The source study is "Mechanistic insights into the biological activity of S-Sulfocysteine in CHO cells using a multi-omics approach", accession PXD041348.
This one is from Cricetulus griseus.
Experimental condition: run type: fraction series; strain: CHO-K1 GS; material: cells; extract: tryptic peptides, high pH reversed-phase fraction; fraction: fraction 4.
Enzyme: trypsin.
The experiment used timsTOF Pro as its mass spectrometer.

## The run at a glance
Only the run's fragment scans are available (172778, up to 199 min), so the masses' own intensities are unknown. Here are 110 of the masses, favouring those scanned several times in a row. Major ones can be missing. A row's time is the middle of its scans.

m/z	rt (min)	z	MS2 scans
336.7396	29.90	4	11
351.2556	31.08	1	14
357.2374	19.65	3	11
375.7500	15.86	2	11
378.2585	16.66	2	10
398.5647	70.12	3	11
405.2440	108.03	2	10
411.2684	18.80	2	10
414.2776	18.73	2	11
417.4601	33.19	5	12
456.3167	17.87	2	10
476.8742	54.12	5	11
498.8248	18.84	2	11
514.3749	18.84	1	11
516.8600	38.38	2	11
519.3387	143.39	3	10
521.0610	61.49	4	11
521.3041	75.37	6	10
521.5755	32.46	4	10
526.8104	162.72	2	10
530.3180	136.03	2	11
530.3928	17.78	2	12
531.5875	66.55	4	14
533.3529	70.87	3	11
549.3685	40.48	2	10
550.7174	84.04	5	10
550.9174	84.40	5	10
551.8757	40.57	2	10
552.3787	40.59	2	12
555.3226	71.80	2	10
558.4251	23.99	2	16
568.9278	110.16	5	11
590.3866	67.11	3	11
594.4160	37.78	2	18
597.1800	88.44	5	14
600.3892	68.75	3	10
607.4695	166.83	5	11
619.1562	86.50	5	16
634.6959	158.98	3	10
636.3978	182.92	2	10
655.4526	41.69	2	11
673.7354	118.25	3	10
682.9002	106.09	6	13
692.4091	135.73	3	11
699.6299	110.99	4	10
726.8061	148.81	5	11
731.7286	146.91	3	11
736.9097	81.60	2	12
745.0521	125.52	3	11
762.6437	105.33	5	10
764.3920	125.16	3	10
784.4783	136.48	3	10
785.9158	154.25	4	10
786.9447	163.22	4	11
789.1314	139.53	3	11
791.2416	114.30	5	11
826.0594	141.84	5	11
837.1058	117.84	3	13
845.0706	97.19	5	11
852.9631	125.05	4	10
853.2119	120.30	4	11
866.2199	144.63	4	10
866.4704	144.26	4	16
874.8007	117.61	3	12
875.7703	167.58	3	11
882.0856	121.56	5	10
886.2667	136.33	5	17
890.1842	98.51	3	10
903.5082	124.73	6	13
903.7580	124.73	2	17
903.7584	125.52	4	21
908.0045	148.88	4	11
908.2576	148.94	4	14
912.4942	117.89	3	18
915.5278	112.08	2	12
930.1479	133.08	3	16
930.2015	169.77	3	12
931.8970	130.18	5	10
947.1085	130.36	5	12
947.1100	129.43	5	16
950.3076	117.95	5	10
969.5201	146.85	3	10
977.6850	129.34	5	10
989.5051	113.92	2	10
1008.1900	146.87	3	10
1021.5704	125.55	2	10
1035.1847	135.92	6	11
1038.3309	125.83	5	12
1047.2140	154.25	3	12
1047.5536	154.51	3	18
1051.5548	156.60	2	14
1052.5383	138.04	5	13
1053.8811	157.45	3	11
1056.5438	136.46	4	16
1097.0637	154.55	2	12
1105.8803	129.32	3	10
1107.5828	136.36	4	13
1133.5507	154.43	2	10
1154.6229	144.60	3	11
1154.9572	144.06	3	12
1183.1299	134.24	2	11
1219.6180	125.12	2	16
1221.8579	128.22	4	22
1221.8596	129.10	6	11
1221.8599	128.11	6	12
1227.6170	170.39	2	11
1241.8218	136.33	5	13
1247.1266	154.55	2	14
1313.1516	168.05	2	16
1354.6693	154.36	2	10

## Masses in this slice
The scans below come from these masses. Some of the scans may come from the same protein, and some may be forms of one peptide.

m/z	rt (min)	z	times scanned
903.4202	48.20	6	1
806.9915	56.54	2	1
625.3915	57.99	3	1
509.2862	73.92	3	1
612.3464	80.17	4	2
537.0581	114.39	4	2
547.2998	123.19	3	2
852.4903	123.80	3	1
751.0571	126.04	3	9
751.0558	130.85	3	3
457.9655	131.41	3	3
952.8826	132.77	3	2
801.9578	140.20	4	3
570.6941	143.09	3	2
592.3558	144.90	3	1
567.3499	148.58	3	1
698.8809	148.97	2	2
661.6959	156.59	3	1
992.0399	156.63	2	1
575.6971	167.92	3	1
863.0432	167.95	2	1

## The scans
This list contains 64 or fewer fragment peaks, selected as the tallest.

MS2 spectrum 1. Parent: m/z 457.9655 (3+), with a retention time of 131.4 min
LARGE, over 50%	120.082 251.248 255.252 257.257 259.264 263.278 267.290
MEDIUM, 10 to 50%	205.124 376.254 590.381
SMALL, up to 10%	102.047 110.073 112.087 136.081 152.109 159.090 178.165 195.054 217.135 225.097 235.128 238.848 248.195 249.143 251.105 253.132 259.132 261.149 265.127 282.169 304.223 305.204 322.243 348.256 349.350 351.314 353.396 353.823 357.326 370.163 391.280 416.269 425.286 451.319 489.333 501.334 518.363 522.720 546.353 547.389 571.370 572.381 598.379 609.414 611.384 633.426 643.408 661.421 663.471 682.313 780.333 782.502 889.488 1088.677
Candidate: (+304.21)-ALTALFK(+304.21) (almost certain, 99%)
Protein: Ataxin-10 (Atxn10, A0A9J7F631)
Peak assignments:
imm. F 120.082
a1 348.256
b1 376.254
y1 451.319
b2 489.333
b3-H2O 572.381
b3 590.381
y2 598.379
a4 633.426
b4-H2O 643.408
b4 661.421
y4 782.502

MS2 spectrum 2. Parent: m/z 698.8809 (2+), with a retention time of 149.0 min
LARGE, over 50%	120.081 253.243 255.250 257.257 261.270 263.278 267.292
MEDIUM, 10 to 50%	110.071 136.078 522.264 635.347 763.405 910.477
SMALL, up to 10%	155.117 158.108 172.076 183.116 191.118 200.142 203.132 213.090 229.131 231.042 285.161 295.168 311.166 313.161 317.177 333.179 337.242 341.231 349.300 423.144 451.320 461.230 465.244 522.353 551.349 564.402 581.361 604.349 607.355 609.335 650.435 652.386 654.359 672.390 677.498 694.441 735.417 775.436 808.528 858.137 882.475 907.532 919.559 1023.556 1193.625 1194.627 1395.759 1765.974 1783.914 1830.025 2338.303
Candidate: (+304.21)-C(+57.02)GLQFLGNIA (almost certain, 99%)
Protein: Ataxin-10 (Atxn10, A0A9J7F631)
Peak assignments:
imm. F 120.081
y3 317.177
b1 465.244
b2 522.264
a3 607.355
b3 635.347
b4 763.405
a5 882.475
b5 910.477
b6 1023.556
b8 1194.627

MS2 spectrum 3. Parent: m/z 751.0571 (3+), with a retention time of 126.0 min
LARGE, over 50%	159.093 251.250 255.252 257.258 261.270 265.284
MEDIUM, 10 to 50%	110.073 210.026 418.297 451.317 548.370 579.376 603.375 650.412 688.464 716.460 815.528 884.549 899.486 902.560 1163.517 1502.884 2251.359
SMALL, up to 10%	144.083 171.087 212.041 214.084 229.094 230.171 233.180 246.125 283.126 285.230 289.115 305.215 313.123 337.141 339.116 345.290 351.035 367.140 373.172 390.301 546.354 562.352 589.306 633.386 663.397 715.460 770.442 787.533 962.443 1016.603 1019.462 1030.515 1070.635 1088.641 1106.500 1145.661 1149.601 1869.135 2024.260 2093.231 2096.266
Candidate: no confident match

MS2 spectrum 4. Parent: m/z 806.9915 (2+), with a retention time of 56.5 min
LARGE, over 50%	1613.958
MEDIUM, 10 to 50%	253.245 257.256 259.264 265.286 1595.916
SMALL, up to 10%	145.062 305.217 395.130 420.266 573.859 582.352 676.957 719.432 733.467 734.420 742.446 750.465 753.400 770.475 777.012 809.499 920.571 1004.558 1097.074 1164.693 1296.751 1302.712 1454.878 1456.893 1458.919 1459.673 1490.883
Candidate: no peptide assigned

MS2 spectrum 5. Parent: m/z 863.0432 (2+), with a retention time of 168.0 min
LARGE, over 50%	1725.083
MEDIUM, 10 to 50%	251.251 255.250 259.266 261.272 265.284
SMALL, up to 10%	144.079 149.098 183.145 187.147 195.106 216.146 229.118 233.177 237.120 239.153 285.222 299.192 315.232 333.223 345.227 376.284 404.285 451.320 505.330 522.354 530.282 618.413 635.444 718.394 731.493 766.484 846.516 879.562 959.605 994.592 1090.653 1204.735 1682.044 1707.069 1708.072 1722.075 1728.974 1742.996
Candidate: (+304.21)-VTLLDIMIAK(+304.21) (highly likely, 90%)
Protein: Ataxin-10 (Atxn10, A0A9J7F631)
Peak assignments:
a1 376.284
b1 404.285
y1 451.320
b2 505.330
y2 522.354
b3 618.413
y3 635.444
b4 731.493
y4 766.484
b5 846.516
y5 879.562
b6 959.605
y6 994.592
b7 1090.653
parent 1725.083

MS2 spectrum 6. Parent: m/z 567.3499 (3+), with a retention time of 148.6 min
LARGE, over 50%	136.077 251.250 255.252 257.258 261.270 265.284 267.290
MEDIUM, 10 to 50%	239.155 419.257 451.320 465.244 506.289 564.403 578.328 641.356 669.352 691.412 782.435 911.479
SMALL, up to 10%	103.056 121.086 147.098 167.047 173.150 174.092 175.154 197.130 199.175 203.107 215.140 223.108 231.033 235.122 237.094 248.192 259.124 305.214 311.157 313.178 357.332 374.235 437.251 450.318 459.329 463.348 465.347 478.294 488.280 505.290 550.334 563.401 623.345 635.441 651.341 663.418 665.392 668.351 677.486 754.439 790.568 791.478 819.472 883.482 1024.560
Candidate: (+304.21)-C(+57.02)ILQFVAIK(+304.21) (highly likely, 90%)
Protein: ADP-ribose pyrophosphatase, mitochondrial (Nudt9, G3IGY6)
Peak assignments:
tag ion 305.214
a1 437.251
y1 451.320
b1 465.244
a2 550.334
y2 564.403
b2 578.328
y3 635.441
a3 663.418
b3 691.412
a4 791.478
b4 819.472
Likely also present: (+304.21)-NSYLEILLK(+304.21) [z=3] - b2 506.289, b3 669.352, y3 677.486, b4 782.435, y4 790.568, b5 911.479, b6 1024.560

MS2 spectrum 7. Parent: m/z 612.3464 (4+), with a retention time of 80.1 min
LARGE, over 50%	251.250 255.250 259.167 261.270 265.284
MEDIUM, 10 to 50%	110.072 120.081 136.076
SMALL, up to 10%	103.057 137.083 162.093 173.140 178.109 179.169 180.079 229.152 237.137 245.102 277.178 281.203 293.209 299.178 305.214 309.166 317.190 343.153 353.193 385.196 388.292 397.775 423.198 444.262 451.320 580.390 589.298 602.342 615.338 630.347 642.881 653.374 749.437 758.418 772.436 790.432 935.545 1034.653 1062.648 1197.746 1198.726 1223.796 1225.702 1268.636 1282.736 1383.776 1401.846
Candidate: (+304.21)-K(+304.21)GPNGYGFNLHSDK(+304.21) (almost certain, 99%)
Protein: Na(+)/H(+) exchange regulatory cofactor NHE-RF (Slc9a3r1, G3GTH2)
Peak assignments:
imm. H 110.072
imm. F 120.081
imm. Y 136.076
tag ion 305.214
b2^2 397.775
y1 451.320
y3 653.374
b9^2 772.436
y4 790.432
a5 1034.653
b5 1062.648
b6 1225.702
b7 1282.736

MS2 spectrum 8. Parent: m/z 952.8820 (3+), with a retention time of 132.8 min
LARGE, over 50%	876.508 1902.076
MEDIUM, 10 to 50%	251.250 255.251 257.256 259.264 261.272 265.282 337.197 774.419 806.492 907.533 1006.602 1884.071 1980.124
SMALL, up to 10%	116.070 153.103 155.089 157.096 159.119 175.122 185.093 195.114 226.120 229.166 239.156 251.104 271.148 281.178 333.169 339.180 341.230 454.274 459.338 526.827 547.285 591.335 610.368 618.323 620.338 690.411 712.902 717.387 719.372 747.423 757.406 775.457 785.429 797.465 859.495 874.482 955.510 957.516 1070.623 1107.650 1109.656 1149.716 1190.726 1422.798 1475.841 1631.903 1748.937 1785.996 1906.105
Candidate: unassigned

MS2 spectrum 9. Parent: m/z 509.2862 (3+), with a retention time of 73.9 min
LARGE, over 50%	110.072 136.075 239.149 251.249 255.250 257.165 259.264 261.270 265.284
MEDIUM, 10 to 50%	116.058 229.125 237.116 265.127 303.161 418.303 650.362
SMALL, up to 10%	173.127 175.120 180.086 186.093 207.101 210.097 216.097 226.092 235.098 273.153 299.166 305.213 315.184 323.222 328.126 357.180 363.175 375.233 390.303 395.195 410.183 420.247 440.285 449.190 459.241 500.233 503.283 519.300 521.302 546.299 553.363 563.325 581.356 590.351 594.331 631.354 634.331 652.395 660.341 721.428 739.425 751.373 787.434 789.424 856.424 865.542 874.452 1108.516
Candidate: (+304.21)-LYASHSQFIR (almost certain, 99%)
Protein: ADP-ribose pyrophosphatase, mitochondrial (Nudt9, G3IGY6)
Peak assignments:
imm. H 110.072
imm. Y 136.075
y1 175.120
tag ion 305.213
a1 390.303
b1 418.303
parent-H2O^3 503.283
b7^2 546.299
a2 553.363
y4 563.325
b2 581.356
y5 650.362
b3 652.395
b4-H2O 721.428
b4 739.425
y6 787.434
y7 874.452

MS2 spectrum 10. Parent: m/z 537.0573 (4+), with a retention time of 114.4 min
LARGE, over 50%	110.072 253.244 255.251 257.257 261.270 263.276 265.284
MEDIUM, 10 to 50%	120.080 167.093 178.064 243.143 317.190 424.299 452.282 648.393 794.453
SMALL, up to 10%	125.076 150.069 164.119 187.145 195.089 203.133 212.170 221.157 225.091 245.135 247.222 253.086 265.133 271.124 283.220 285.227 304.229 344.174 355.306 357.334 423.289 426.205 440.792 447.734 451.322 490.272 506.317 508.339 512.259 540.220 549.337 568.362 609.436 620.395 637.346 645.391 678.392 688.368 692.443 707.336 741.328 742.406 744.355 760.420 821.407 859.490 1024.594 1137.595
Candidate: (+304.21)-FPVVTIMGHVDHGK(+304.21) (almost certain, 99%)
Protein: Translation initiation factor IF-2, mitochondrial (Mtif2, A0A061IMM1)
Peak assignments:
imm. H 110.072
imm. F 120.080
y1 451.322
b1 452.282
y6-NH3^2 490.272
y2 508.339
b2 549.337
a3 620.395
y3 645.391
b3 648.393
y4-H2O 742.406
y4 760.420
y5 859.490

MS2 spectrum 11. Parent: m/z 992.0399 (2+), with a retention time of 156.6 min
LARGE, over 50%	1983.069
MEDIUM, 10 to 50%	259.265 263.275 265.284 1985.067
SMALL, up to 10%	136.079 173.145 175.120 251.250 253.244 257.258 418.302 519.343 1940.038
Candidate: (+304.21)-LTPLYPMLFGGGQER (about even, 60%)
Protein: Selenocysteine lyase (Scly, A0A9J7FBW9), if the peptide is right
Peak assignments:
y1 175.120
b1 418.302
b2 519.343
parent 1983.069

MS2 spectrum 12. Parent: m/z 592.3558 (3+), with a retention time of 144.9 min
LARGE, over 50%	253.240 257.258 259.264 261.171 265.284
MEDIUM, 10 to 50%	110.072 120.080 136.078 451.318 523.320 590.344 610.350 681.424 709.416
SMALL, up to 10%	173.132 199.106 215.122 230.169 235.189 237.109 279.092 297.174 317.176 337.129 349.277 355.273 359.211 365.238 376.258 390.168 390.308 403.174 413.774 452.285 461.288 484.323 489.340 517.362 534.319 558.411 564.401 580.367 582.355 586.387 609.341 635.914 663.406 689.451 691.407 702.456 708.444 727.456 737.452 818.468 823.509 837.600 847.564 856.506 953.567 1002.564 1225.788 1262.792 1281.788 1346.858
Candidate: (+304.21)-FASVLPEYLK(+304.21) (almost certain, 99%)
Protein: Condensin-2 complex subunit G2 isoform 1 (H671_5g14907, A0A061I068)
Peak assignments:
imm. F 120.080
imm. Y 136.078
y1 451.318
b1 452.285
b2 523.320
y2 564.401
a3 582.355
b3 610.350
a4 681.424
b4-H2O 691.407
b4 709.416
y3 727.456
y4 856.506
y5 953.567

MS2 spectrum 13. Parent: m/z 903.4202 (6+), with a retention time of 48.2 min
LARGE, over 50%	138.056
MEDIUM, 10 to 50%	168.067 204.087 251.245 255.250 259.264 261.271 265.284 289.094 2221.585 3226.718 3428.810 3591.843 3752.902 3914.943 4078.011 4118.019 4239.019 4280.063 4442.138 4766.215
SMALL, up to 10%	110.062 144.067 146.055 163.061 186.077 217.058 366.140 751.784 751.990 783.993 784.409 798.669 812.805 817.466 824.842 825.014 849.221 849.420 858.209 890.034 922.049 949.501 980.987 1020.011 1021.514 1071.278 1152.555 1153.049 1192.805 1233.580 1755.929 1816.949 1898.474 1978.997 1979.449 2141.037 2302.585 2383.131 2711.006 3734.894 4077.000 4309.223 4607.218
Candidate: no peptide assigned

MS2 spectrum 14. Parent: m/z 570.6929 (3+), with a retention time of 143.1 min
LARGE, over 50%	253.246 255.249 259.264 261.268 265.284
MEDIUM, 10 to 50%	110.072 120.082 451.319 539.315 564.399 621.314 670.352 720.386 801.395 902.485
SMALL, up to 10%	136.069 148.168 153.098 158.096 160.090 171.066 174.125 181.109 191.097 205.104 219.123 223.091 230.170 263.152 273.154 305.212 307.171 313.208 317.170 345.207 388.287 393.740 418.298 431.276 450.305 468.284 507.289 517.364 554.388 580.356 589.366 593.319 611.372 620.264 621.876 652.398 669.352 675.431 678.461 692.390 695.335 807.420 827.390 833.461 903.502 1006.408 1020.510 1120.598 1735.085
Candidate: (+304.21)-DSNVLSIIIK(+304.21) (highly likely, 90%)
Protein: Translation initiation factor IF-2, mitochondrial (Mtif2, A0A061IMM1)
Peak assignments:
tag ion 305.212
y1 451.319
y2 564.399
a3 593.319
b3 621.314
a4 692.390
b4 720.386
b5 833.461
b6-H2O 902.485

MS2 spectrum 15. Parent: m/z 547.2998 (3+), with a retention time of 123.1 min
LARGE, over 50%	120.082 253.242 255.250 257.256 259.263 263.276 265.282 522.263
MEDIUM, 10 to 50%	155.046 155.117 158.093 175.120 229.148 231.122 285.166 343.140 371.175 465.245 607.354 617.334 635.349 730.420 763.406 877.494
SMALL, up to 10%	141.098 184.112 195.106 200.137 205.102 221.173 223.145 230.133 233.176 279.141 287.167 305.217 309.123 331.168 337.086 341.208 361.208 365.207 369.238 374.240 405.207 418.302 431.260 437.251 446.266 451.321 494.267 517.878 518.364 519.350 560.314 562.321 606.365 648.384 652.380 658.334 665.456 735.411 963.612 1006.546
Against scan 2, this peptide measures about 243.13 Da heavier. The peaks in common include that scan's b1, b2, b3 and b4. Shifted by that mass: that scan's y3 to 560.314 (y5 here).
Candidate: (+304.21)-C(+57.02)GLQFLGNIASR (almost certain, 99%)
Protein: Ataxin-10 (Atxn10, A0A9J7F631)
Peak assignments:
imm. F 120.082
y1-NH3 158.093
y1 175.120
a1 437.251
y4 446.266
b1 465.245
a2 494.267
b2 522.263
y5 560.314
a3 607.354
y6 617.334
b3 635.349
y7 730.420
a4 735.411
b4 763.406
y8 877.494
b6-NH3 1006.546

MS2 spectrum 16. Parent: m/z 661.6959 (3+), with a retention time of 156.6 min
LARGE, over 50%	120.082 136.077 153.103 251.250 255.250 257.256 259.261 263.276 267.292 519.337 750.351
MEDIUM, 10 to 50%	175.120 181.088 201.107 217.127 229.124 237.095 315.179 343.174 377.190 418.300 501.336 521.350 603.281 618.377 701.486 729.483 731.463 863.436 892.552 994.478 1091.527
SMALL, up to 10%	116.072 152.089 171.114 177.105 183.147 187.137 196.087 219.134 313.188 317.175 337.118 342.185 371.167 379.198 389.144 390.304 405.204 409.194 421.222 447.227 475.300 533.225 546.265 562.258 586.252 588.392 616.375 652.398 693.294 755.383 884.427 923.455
Candidate: (+304.21)-LTPLYPMLFGGGQER (almost certain, 99%)
Protein: Selenocysteine lyase (Scly, A0A9J7FBW9)
Peak assignments:
imm. F 120.082
imm. Y 136.077
y1 175.120
internal PML 342.185
a1 390.304
b1 418.300
b2-H2O 501.336
b2 519.337
y5 546.265
y6-NH3 586.252
y6 603.281
a4 701.486
b4 729.483
y7 750.351
y8 863.436
b5 892.552
y9 994.478
y10 1091.527

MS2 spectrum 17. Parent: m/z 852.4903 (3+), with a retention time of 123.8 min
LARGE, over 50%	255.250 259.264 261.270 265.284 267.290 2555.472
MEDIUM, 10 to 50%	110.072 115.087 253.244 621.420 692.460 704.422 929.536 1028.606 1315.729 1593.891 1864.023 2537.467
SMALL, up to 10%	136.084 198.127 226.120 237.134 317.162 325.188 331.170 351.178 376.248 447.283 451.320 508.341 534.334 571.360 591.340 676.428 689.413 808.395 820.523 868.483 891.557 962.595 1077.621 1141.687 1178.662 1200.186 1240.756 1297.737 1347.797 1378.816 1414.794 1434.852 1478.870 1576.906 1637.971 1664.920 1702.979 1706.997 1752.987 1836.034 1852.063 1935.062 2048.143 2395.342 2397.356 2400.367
Candidate: (+304.21)-AASGLPQVLVHTDAAQALGK(+304.21) (highly likely, 90%)
Protein: Selenocysteine lyase (Scly, A0A9J7FBW9)
Peak assignments:
imm. H 110.072
internal PQV 325.188
b1 376.248
b2 447.283
y1 451.320
y2 508.341
b4 591.340
y3 621.420
a5 676.428
b11^2 689.413
y4 692.460
b5 704.422
y5 820.523
b15^2 868.483
y6 891.557
b7 929.536
y7 962.595
b8 1028.606
y8 1077.621
b9 1141.687
y9 1178.662
b10 1240.756
y10 1315.729
y11 1414.794
b12 1478.870
b13 1593.891
b14 1664.920
a16 1836.034
y15 1852.063
b16 1864.023
b17 1935.062
b18 2048.143
parent 2555.472

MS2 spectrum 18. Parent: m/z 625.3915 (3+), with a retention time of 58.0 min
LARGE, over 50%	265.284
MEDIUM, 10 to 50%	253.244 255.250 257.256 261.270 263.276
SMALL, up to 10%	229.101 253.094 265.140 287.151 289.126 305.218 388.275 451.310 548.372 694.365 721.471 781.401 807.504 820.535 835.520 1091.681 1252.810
Candidate: (+304.21)-SQSSSIK(+304.21)PK(+304.21) (highly likely, 90%)
Protein: Translation initiation factor IF-2, mitochondrial (Mtif2, A0A061IMM1)
Peak assignments:
y2 548.372
b4 694.365
b5 781.401

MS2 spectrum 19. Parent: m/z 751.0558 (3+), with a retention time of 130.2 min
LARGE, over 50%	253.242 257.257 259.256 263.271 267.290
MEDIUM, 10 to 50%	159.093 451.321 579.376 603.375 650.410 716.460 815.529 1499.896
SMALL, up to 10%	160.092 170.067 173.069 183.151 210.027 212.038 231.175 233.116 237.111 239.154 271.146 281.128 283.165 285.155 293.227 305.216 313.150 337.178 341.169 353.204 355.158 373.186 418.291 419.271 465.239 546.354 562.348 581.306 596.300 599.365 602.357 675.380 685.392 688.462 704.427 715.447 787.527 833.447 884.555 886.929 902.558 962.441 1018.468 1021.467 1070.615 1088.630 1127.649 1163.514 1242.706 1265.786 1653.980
Candidate: (+304.21)-QLGVLSPSGTDC(+57.02)ELSNLR picked at isotope +1 (about even, 40%)
Protein: Ras GTPase-activating protein-binding protein 2 (H671_1g3433, A0A061IHV8), if the peptide is right
Peak assignments:
b2 546.354
y5 602.357
b3 603.375
a5 787.527
b5 815.529
b6-H2O 884.555
b6 902.558

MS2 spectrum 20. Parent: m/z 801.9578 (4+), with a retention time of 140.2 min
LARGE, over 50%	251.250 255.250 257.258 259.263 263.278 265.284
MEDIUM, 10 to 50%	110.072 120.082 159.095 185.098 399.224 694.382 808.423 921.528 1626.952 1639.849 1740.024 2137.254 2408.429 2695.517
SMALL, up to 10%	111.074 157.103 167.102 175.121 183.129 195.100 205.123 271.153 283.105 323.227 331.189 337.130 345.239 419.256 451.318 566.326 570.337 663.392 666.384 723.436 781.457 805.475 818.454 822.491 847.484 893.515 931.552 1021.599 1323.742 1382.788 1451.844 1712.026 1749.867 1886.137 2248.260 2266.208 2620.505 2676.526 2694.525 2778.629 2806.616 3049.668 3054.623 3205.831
Candidate: no reliable match

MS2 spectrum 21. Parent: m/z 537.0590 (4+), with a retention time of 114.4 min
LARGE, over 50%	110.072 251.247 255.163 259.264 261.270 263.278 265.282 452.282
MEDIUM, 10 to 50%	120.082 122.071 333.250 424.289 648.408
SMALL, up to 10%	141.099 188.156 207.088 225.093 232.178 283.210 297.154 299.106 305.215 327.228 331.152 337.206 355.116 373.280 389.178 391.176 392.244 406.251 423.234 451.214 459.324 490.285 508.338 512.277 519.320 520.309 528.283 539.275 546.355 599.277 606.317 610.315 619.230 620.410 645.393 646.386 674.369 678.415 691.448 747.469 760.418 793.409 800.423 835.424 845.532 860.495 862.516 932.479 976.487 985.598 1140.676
Same precursor as scan 10 and at about the same time. Shared peaks include scan 10's b1, b3, y2, y3 and y4.
Candidate: (+304.21)-FPVVTIMGHVDHGK(+304.21) (highly likely, 90%)
Protein: Translation initiation factor IF-2, mitochondrial (Mtif2, A0A061IMM1)
Peak assignments:
imm. H 110.072
imm. F 120.082
tag ion 305.215
a1 424.289
b1 452.282
y2 508.338
a3 620.410
y3 645.393
b3 648.408
b4 747.469
y4 760.418

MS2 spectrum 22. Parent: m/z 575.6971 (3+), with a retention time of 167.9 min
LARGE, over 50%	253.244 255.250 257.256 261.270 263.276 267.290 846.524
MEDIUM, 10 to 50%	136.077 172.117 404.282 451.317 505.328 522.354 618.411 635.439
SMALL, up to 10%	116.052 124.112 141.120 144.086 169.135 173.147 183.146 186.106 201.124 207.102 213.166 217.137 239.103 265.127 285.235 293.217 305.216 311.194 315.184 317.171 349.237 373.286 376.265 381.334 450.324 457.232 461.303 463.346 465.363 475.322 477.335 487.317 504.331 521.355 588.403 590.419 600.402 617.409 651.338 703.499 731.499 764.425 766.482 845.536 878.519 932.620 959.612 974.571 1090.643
Same neutral mass as scan 5, at another charge and at about the same time. Shared peaks include that scan's b4, b5, b6, b7, y1, y2, y3 and y4.
Candidate: (+304.21)-VTLLDIMIAK(+304.21) (almost certain, 99%)
Protein: Ataxin-10 (Atxn10, A0A9J7F631)
Peak assignments:
tag ion 305.216
b1 404.282
y1 451.317
a2 477.335
b2-H2O 487.317
b2 505.328
y2 522.354
a3 590.419
b3-H2O 600.402
b3 618.411
y3 635.439
a4 703.499
b4 731.499
y4 766.482
b5 846.524
b6 959.612
b7 1090.643

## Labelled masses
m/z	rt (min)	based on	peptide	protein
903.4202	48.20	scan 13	unknown	-
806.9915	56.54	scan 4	unknown	-
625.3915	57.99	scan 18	(+304.21)-SQSSSIK(+304.21)PK(+304.21)	Mtif2
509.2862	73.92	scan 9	(+304.21)-LYASHSQFIR	Nudt9
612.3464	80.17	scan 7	(+304.21)-K(+304.21)GPNGYGFNLHSDK(+304.21)	Slc9a3r1
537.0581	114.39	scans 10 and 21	(+304.21)-FPVVTIMGHVDHGK(+304.21)	Mtif2
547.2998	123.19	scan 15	(+304.21)-C(+57.02)GLQFLGNIASR	Atxn10
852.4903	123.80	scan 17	(+304.21)-AASGLPQVLVHTDAAQALGK(+304.21)	Scly
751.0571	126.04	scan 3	unknown	-
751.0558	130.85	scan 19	(+304.21)-QLGVLSPSGTDC(+57.02)ELSNLR picked at isotope +1 (only a guess)	Ras GTPase-activating protein-binding protein 2 (A0A061IHV8), if the peptide is right
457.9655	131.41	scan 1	(+304.21)-ALTALFK(+304.21)	Atxn10
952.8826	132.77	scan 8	unknown	-
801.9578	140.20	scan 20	unknown	-
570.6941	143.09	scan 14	(+304.21)-DSNVLSIIIK(+304.21)	Mtif2
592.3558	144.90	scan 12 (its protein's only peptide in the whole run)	(+304.21)-FASVLPEYLK(+304.21)	Condensin-2 complex subunit G2 isoform 1 (A0A061I068) (rests on one peptide)
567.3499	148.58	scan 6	(+304.21)-C(+57.02)ILQFVAIK(+304.21)	Nudt9
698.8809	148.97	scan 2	(+304.21)-C(+57.02)GLQFLGNIA	Atxn10
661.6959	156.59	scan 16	(+304.21)-LTPLYPMLFGGGQER	Scly
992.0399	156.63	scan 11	(+304.21)-LTPLYPMLFGGGQER (uncertain)	Scly, if the peptide is right
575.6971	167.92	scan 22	(+304.21)-VTLLDIMIAK(+304.21)	Atxn10
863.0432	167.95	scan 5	(+304.21)-VTLLDIMIAK(+304.21)	Atxn10

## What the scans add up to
- Scans 1, 2, 5, 15 and 22: 4 peptides of Ataxin-10 (Atxn10, A0A9J7F631). These scans cover residues 28-34, 134-145 and 244-253 of its 523 residues.
- Scans 6 and 9: 2 peptides of ADP-ribose pyrophosphatase, mitochondrial (Nudt9, G3IGY6). These scans cover residues 195-203 and 320-329 of its 350 residues.
- Scans 10, 14, 18 and 21: 3 peptides of Translation initiation factor IF-2, mitochondrial (Mtif2, A0A061IMM1). These scans cover residues 87-95, 187-200 and 519-528 of its 734 residues.
- Scans 16 and 17: 2 peptides of Selenocysteine lyase (Scly, A0A9J7FBW9). These scans cover residues 240-259 and 295-309 of its 463 residues. Scan 11 may belong here too.